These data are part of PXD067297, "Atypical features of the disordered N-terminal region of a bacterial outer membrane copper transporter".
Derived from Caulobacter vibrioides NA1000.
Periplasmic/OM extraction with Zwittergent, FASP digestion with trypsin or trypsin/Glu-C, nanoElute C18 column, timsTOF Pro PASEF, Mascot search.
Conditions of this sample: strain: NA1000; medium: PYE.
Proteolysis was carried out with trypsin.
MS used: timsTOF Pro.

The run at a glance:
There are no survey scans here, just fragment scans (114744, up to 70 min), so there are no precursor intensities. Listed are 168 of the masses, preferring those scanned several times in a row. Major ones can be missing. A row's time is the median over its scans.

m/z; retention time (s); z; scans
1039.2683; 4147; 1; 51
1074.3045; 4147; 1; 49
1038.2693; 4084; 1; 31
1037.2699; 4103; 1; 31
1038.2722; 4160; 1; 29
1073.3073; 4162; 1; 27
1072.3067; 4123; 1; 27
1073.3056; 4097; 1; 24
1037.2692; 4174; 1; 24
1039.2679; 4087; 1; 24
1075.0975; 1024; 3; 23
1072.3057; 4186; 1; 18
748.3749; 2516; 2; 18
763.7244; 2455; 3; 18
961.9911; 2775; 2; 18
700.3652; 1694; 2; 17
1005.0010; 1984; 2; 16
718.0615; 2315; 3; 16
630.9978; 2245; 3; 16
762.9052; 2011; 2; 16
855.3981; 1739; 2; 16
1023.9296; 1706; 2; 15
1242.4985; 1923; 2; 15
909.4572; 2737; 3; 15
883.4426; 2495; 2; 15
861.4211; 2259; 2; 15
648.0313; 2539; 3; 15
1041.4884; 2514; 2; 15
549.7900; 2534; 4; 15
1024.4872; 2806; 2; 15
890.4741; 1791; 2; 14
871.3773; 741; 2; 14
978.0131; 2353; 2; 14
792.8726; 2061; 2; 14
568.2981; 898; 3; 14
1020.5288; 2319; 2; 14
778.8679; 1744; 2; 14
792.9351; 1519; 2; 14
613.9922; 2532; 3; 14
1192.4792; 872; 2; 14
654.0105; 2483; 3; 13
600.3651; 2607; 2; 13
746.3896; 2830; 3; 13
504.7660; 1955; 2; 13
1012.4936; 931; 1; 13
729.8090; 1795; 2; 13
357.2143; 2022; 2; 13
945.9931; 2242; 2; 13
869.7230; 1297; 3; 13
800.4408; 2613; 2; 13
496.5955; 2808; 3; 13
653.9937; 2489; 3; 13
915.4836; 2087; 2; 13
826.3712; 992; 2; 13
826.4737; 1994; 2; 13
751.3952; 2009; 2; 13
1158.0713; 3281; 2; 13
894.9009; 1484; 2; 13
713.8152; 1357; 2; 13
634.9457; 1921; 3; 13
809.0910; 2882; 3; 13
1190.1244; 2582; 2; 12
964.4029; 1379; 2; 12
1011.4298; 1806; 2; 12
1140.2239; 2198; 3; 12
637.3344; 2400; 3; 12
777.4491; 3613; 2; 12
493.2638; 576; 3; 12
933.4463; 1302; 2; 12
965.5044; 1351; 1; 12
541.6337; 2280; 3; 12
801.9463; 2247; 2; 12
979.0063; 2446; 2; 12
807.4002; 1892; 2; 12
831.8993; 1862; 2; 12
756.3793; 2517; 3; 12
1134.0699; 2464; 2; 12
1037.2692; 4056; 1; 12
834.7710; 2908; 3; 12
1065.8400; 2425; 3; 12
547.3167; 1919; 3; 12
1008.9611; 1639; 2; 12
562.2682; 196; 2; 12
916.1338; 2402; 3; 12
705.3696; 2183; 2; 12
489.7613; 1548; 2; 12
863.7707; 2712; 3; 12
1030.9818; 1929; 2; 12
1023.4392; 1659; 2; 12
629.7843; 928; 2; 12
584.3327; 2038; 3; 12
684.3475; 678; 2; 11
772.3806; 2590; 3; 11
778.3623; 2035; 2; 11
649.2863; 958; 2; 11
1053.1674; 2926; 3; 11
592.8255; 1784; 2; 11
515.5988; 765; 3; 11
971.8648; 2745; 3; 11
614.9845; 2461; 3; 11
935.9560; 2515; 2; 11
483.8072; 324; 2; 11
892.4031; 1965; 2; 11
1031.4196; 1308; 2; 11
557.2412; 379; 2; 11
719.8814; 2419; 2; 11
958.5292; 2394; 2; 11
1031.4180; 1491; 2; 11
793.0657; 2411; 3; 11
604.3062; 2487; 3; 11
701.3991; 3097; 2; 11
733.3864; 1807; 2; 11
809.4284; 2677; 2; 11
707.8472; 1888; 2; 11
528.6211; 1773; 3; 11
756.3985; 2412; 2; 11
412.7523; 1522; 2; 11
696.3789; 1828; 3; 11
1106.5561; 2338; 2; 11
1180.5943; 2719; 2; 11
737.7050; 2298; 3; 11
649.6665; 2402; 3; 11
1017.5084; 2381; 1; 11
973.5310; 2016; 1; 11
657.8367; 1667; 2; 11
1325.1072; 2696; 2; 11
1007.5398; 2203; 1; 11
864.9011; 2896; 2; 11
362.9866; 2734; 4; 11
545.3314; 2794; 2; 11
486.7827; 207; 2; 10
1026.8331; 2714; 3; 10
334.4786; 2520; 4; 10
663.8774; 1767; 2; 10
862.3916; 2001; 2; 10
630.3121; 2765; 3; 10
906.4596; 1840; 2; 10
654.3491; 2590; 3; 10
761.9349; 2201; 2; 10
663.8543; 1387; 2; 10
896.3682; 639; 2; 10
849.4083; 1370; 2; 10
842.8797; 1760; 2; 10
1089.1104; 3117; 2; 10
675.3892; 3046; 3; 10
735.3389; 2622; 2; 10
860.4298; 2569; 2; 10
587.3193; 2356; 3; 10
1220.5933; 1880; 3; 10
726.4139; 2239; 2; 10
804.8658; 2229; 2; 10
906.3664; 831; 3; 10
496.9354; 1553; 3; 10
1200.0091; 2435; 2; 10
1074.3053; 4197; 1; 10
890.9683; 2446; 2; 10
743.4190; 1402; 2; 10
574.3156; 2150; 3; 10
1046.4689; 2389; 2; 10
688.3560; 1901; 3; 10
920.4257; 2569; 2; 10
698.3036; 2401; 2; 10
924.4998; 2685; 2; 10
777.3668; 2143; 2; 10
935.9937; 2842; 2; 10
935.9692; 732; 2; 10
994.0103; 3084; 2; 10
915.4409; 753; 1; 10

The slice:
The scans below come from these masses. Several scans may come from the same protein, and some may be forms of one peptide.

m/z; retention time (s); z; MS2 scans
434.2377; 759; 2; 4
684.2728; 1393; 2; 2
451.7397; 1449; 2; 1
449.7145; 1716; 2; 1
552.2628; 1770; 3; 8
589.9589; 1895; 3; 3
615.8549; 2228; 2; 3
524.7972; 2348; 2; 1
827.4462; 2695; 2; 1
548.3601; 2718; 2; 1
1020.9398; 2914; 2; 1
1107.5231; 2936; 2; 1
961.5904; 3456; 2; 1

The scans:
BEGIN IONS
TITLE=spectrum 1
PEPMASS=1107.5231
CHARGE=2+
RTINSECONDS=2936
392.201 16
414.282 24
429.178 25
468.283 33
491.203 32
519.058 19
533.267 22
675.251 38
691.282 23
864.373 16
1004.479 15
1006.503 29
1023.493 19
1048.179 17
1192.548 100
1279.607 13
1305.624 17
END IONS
Match: NSFAASMVTLGEADGMVTGVTR (tentative)
Protein: NADP-dependent malic enzyme (CCNA_03663, A0A0H3CFK2), if the peptide is right
Peak identities: 1192.548: y12+ | 1006.503: y10+ | 691.282: b7-H2O+ | 1305.624: y13+ | 1004.479: b10-H2O+ | 1279.607: b13+

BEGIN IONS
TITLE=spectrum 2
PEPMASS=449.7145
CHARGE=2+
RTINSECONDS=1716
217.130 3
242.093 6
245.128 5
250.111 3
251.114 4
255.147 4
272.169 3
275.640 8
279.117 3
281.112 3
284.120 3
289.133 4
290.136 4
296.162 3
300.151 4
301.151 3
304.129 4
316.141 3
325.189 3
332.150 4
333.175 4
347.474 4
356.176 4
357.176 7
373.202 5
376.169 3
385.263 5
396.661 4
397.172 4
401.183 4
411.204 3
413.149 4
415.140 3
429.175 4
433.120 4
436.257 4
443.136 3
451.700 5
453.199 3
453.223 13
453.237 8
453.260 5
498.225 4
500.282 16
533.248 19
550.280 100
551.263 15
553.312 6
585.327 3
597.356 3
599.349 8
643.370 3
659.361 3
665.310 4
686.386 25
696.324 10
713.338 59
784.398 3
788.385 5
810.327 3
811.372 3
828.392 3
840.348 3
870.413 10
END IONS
Match: ANYPFMR (leaning)
Protein: NADP-dependent malic enzyme (CCNA_03663, A0A0H3CFK2), if the peptide is right
Peak identities: 550.280: y4+ | 713.338: y5+ | 533.248: y4-NH3+ | 453.223: y3+ | 696.324: y5-NH3+ | 275.640: y4++ | 357.176: y5++ | 245.128: internal-PF | 429.175: b4-NH3+ | 289.133: y2-NH3+ | 217.130: internal-PF-CO | 279.117: internal-FM | 376.169: internal-PFM

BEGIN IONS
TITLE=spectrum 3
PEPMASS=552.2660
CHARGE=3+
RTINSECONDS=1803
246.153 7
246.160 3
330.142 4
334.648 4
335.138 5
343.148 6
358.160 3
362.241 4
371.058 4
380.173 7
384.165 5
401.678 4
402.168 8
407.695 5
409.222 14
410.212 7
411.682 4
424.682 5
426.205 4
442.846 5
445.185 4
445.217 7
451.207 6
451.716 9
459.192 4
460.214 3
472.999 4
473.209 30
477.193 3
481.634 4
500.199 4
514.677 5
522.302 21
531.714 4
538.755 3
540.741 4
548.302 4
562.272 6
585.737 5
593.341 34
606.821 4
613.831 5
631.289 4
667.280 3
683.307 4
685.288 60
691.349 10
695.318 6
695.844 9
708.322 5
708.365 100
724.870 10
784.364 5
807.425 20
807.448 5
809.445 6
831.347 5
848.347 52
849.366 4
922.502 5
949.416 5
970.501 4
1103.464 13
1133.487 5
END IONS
Match: SDRNPDYVDALYAR (confident)
Protein: NADP-dependent malic enzyme (CCNA_03663, A0A0H3CFK2)
Peak identities: 708.365: y6+ | 685.288: b6+ | 848.347: b7+ | 593.341: y5+ | 473.209: b4+ | 522.302: y4+ | 807.425: y7+ | 409.222: y3+ | 691.349: y6-NH3+ | 445.217: a4+ | 246.153: y2+ | 343.148: b6++ | 424.682: b7++ | 784.364: y13++ | 1133.487: b10+ | 970.501: y8+ | 667.280: b6-H2O+

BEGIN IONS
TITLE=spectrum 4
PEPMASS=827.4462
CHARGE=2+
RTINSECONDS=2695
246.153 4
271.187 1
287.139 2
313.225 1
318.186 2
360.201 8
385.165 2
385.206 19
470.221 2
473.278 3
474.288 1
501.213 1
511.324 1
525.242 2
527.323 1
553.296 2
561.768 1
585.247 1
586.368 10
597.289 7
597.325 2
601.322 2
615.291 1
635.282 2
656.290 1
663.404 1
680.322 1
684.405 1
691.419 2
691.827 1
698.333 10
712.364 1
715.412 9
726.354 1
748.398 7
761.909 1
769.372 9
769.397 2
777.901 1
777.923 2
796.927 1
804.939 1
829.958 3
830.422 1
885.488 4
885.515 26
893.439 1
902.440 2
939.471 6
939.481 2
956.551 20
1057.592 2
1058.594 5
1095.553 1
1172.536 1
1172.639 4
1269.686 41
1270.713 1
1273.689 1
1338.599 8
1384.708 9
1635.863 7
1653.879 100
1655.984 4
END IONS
Match: VGLDPDTAGLEIINAR (confident)
Protein: NADP-dependent malic enzyme (CCNA_03663, A0A0H3CFK2)
Peak identities: 1653.879: p+ | 1269.686: y12+ | 885.515: y8+ | 956.551: y9+ | 385.206: b4+ | 586.368: y5+ | 698.333: b7+ | 1384.708: y13+ | 769.372: b8+ | 715.412: y6+ | 360.201: y3+ | 597.289: b6+ | 246.153: y2+ | 1172.639: y11+ | 473.278: y4+ | 939.481: b10+ | 1057.592: y10+ | 769.397: y15-NH3++ | 680.322: b7-H2O+ | 777.901: y15++

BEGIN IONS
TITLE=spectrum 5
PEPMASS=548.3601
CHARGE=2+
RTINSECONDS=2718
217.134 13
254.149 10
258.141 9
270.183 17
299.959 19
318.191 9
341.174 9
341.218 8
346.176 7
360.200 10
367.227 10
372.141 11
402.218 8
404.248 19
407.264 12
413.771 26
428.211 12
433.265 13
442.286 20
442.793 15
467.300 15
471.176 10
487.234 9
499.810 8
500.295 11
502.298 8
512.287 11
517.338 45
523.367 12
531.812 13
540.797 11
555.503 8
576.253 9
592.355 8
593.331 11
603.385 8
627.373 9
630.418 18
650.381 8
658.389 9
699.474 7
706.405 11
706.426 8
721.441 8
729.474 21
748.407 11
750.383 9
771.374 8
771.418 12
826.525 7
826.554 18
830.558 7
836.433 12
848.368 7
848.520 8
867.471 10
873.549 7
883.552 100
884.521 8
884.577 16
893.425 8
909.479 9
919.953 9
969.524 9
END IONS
Match: VIGPVLLGLSK (confident)
Protein: NADP-dependent malic enzyme (CCNA_03663, A0A0H3CFK2)
Peak identities: 883.552: y9+ | 517.338: y5+ | 413.771: y8++ | 729.474: y7+ | 442.286: y9++ | 404.248: y4+ | 630.418: y6+ | 826.554: y8+ | 270.183: b3+ | 254.149: internal-GPV | 367.227: b4+

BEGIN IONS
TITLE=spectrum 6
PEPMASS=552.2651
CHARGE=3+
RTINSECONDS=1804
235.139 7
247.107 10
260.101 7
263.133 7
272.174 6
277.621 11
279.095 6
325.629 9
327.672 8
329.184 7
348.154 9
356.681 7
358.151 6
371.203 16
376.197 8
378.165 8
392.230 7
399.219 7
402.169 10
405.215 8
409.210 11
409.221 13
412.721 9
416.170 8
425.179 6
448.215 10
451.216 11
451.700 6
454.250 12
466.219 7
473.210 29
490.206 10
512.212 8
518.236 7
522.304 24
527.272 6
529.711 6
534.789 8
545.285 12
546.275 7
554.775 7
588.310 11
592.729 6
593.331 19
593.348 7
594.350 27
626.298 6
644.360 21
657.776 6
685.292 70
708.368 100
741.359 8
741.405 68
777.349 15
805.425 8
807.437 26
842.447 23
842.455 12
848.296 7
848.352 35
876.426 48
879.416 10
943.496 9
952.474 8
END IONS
Same precursor as scan 3 and at about the same time. Shared peaks include that scan's b4+, b6+, b7+, y3+, y4+, y6+ and y7+.
Match: SDRNPDYVDALYAR (confident)
Protein: NADP-dependent malic enzyme (CCNA_03663, A0A0H3CFK2)
Peak identities: 708.368: y6+ | 685.292: b6+ | 848.352: b7+ | 473.210: b4+ | 807.437: y7+ | 522.304: y4+ | 409.221: y3+ | 378.165: internal-DYV | 416.170: b7-NH3++

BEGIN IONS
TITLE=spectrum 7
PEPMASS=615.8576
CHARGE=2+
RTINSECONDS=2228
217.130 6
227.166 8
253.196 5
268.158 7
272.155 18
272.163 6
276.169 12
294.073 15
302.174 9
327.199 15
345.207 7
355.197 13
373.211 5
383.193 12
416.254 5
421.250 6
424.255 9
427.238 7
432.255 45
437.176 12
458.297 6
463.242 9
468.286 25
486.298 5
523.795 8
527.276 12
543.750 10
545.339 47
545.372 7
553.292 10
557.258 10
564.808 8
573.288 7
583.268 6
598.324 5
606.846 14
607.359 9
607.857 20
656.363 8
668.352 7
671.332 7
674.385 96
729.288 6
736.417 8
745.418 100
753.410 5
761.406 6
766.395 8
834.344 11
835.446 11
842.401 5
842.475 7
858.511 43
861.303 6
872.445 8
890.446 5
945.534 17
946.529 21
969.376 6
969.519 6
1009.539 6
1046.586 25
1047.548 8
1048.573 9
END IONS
Match: LATSLAELGVTR (confident)
Protein: Uncharacterized protein (CCNA_01154, A0A0H3C7F4)
Peak identities: 745.418: y7+ | 674.385: y6+ | 545.339: y5+ | 432.255: y4+ | 858.511: y8+ | 1046.586: y10+ | 468.286: b5-H2O+ | 945.534: y9+ | 606.846: p-H2O++ | 355.197: b4-H2O+ | 276.169: y2+ | 302.174: internal-TSL | 523.795: y10++ | 656.363: y6-H2O+ | 668.352: b7-H2O+ | 421.250: y8-NH3++ | 272.163: internal-SLA | 458.297: a5+ | 373.211: b4+ | 486.298: b5+

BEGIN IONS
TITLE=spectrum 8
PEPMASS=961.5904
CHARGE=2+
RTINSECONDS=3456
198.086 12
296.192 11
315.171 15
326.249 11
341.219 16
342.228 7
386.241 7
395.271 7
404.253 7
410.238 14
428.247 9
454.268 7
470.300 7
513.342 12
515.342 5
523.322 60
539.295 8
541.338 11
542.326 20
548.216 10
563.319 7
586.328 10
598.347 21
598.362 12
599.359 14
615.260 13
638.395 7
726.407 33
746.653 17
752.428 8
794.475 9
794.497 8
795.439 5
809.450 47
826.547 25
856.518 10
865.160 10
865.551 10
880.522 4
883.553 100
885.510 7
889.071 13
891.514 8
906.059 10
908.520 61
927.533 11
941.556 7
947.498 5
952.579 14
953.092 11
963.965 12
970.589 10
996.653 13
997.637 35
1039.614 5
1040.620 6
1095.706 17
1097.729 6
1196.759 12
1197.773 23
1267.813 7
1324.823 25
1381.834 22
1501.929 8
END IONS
Compared with scan 5, the neutral mass is about 826.46 Da heavier. Recurring here: scan 5's y4+, y8+ and y9+.
Match: LVQSLGGATVIGPVLLGLSK (confident)
Protein: NADP-dependent malic enzyme (CCNA_03663, A0A0H3CFK2)
Peak identities: 883.553: y9+ | 908.520: b10-H2O+ | 523.322: b5-H2O+ | 809.450: b9-H2O+ | 726.407: b8+ | 826.547: y8+ | 1324.823: y14+ | 1381.834: y15+ | 1095.706: y11+ | 341.219: b3+ | 410.238: b4-H2O+ | 952.579: p-H2O++ | 996.653: y10+ | 513.342: a5+ | 598.362: b6+ | 1196.759: y12+ | 541.338: b5+ | 953.092: p-NH3++ | 865.551: y9-H2O+ | 428.247: b4+ | 1501.929: b16-NH3+ | 404.253: y4+ | 386.241: y4-H2O+ | 1267.813: y13+ | 1040.620: b11+ isotope | 1039.614: b11+

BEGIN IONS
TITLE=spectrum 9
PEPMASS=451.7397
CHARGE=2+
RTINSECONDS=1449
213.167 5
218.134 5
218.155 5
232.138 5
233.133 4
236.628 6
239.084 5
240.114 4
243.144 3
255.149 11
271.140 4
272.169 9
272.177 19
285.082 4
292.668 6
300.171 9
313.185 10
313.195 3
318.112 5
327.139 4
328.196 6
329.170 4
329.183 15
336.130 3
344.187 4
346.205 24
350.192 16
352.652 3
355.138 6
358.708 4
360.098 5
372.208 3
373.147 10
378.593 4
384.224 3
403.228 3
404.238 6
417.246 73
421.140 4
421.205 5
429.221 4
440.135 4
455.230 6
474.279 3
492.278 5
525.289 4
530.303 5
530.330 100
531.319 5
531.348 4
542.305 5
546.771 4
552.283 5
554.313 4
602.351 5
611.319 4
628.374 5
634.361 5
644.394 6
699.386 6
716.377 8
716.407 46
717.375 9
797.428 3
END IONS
Match: DAWIAQAK (confident)
Protein: Uncharacterized protein (CCNA_01154, A0A0H3C7F4)
Peak identities: 530.330: y5+ | 417.246: y4+ | 716.407: y6+ | 346.205: y3+ | 272.177: internal-WI-CO | 350.192: y6-NH3++ | 329.183: y3-NH3+ | 313.185: internal-IAQ | 373.147: b3+ | 300.171: internal-WI | 355.138: b3-H2O+ | 328.196: y3-H2O+ | 699.386: y6-NH3+ | 271.140: internal-AQA | 358.708: y6++ | 384.224: internal-IAQA

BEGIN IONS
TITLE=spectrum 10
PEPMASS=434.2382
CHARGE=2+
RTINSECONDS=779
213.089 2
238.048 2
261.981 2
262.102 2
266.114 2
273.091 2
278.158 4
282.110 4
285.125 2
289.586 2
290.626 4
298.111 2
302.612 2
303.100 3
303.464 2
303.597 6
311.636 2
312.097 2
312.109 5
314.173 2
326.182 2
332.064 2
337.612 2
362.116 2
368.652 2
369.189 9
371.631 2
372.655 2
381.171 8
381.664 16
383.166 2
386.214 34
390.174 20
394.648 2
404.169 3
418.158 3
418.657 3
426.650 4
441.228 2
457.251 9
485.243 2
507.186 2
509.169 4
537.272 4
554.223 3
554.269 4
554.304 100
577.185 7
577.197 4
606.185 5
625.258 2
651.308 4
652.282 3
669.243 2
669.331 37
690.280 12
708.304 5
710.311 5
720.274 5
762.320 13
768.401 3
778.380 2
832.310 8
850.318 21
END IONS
Match: VVDPAPGGR (confident)
Protein: NADP-dependent malic enzyme (CCNA_03663, A0A0H3CFK2)
Peak identities: 554.304: y6+ | 669.331: y7+ | 386.214: y4+ | 369.189: y4-NH3+ | 457.251: y5+ | 537.272: y6-NH3+ | 768.401: y8+ | 213.089: internal-DP | 314.173: b3+

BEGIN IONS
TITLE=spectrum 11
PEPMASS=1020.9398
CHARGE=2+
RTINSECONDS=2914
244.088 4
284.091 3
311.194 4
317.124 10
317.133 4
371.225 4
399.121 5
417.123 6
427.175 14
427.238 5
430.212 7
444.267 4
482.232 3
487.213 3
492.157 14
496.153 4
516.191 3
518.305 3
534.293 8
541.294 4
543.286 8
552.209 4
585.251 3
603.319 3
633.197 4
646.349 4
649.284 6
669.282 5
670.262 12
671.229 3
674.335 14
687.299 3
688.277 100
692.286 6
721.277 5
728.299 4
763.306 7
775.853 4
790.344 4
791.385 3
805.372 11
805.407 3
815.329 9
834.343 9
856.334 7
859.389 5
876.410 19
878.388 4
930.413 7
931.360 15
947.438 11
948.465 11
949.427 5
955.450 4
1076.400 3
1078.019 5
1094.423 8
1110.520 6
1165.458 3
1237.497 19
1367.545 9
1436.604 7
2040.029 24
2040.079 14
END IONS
Match: ILNMAMMAAYDQPVDDGEG (fairly confident)
Protein: NADP-dependent malic enzyme (CCNA_03663, A0A0H3CFK2)
Peak identities: 688.277: y7+ | 876.410: b8+ | 931.360: y9+ | 674.335: b6+ | 492.157: y5+ | 670.262: y7-H2O+ | 947.438: b9+ | 805.372: b7+ | 317.124: internal-NMA | 1367.545: y13+ | 1094.423: y10+ | 543.286: b5+ | 430.212: internal-LNMA | 930.413: b9-NH3+ | 1110.520: b10+ | 417.123: internal-DDGE | 859.389: b8-NH3+ | 1076.400: y10-H2O+ | 1165.458: y11+

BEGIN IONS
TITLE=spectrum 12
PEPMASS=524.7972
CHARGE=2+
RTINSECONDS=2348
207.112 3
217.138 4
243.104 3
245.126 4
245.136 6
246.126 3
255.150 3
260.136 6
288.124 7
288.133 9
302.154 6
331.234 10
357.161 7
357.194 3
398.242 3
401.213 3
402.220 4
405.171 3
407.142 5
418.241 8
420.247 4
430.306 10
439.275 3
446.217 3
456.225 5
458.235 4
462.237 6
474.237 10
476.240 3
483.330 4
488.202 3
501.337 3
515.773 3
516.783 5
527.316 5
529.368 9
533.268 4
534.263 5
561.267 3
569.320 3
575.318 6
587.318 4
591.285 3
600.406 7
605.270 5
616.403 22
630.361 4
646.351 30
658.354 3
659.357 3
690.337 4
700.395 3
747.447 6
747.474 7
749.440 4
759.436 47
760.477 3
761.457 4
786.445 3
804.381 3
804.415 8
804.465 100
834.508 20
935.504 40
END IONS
Match: IMGMSVVLAK (confident)
Protein: NADP-dependent malic enzyme (CCNA_03663, A0A0H3CFK2)
Peak identities: 804.465: y8+ | 935.504: y9+ | 616.403: y6+ | 331.234: y3+ | 430.306: y4+ | 529.368: y5+ | 302.154: b3+ | 747.447: y7+ | 245.136: b2+ | 407.142: internal-MGMS | 217.138: a2+
Apparently also in the isolation window: TWLLDAATR/2 at m/z 523.78, with 288.133: b2+ | 418.241: y4+ | 533.268: y5+ | 646.351: y6+ | 759.436: y7+

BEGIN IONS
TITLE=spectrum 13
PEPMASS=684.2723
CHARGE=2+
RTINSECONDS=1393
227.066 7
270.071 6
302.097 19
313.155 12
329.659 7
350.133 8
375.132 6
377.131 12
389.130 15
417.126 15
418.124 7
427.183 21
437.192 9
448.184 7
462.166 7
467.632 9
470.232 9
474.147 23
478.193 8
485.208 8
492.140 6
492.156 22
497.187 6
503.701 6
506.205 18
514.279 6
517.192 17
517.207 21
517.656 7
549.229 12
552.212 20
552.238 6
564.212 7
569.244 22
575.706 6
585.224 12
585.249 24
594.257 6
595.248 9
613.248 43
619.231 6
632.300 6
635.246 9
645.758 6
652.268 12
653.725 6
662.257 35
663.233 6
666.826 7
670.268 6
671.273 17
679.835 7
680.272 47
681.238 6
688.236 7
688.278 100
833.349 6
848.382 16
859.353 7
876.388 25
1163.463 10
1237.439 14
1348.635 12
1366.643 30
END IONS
Relative to scan 11, this peptide measures about 673.34 Da lighter. Shared peaks include that scan's y5+ and y7+. Shifted by that mass: that scan's b10+ to 437.192 (b4+ here).
Match: MAAYDQPVDDGEG (confident)
Protein: NADP-dependent malic enzyme (CCNA_03663, A0A0H3CFK2)
Peak identities: 688.278: y7+ | 680.272: b6+ | 613.248: internal-PVDDGE | 662.257: b6-H2O+ | 876.388: b8+ | 474.147: y5-H2O+ | 492.156: y5+ | 427.183: internal-PVDD | 552.212: b5+ | 302.097: internal-DGE | 417.126: internal-DDGE | 377.131: y4+ | 1163.463: b11+ | 437.192: b4+ | 478.193: internal-AYDQ | 350.133: internal-AYD | 859.353: b8-NH3+ | 670.268: y7-H2O+

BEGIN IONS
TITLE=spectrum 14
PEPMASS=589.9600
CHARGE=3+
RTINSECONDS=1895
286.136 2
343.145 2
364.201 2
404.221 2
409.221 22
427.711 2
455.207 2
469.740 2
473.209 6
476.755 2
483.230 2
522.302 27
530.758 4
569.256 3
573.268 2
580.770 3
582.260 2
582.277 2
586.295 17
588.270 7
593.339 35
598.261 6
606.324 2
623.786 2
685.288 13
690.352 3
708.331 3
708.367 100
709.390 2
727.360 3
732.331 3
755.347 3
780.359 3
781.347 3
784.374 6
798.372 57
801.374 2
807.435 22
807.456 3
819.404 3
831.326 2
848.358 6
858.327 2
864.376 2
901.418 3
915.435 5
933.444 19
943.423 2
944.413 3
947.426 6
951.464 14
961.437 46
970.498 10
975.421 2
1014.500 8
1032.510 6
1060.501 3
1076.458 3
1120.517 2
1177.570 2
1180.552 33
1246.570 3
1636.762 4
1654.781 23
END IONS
Relative to scan 3, this peptide measures about 113.08 Da heavier. Shared peaks include that scan's y3+, y4+, y5+, y6+, y7+, y8+ and y13++. Moved by the same mass: that scan's b4+ to 586.295 (b5+ here), b6+ to 798.372 (b7+ here), b7+ to 961.437 (b8+ here), b10+ to 1246.570 (b11+ here).
Match: LSDRNPDYVDALYAR (confident)
Protein: NADP-dependent malic enzyme (CCNA_03663, A0A0H3CFK2)
Peak identities: 708.367: y6+ | 798.372: b7+ | 961.437: b8+ | 593.339: y5+ | 522.302: y4+ | 1654.781: y14+ | 409.221: y3+ | 807.435: y7+ | 933.444: a8+ | 586.295: b5+ | 970.498: y8+ | 588.270: b10++ | 1032.510: a9+ | 473.209: internal-SDRN | 784.374: y13++ | 1636.762: y14-H2O+ | 530.758: b9++ | 780.359: b7-H2O+ | 1060.501: b9+ | 781.347: b7-NH3+ | 1246.570: b11+ | 944.413: b8-NH3+ | 690.352: y6-H2O+ | 943.423: b8-H2O+ | 623.786: b11++ | 404.221: y7++ | 483.230: internal-DRNP

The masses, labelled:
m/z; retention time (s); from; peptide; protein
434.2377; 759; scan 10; VVDPAPGGR; NADP-dependent malic enzyme (A0A0H3CFK2)
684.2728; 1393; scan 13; MAAYDQPVDDGEG; NADP-dependent malic enzyme (A0A0H3CFK2)
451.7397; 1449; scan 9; DAWIAQAK; Uncharacterized protein (A0A0H3C7F4)
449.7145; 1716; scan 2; ANYPFMR (uncertain); NADP-dependent malic enzyme (A0A0H3CFK2), if the peptide is right
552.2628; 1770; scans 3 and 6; SDRNPDYVDALYAR; NADP-dependent malic enzyme (A0A0H3CFK2)
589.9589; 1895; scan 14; LSDRNPDYVDALYAR; NADP-dependent malic enzyme (A0A0H3CFK2)
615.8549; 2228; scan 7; LATSLAELGVTR; Uncharacterized protein (A0A0H3C7F4)
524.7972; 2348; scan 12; IMGMSVVLAK; NADP-dependent malic enzyme (A0A0H3CFK2)
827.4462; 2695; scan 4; VGLDPDTAGLEIINAR; NADP-dependent malic enzyme (A0A0H3CFK2)
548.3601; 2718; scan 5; VIGPVLLGLSK; NADP-dependent malic enzyme (A0A0H3CFK2)
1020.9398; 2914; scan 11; ILNMAMMAAYDQPVDDGEG; NADP-dependent malic enzyme (A0A0H3CFK2)
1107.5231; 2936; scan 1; NSFAASMVTLGEADGMVTGVTR (uncertain); NADP-dependent malic enzyme (A0A0H3CFK2), if the peptide is right
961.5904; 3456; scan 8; LVQSLGGATVIGPVLLGLSK; NADP-dependent malic enzyme (A0A0H3CFK2)

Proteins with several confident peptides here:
- Scans 3, 4, 5, 6, 8, 10, 11, 12, 13 and 14: 9 peptides of NADP-dependent malic enzyme (CCNA_03663, A0A0H3CFK2). These scans cover residues 495-525, 578-596, 715-734 and 748-766 of its 766 residues. Scans 1 and 2 may belong here too.
- Scans 7 and 9: 2 peptides of Uncharacterized protein (CCNA_01154, A0A0H3C7F4). These scans cover residues 175-186 and 214-221 of its 229 residues.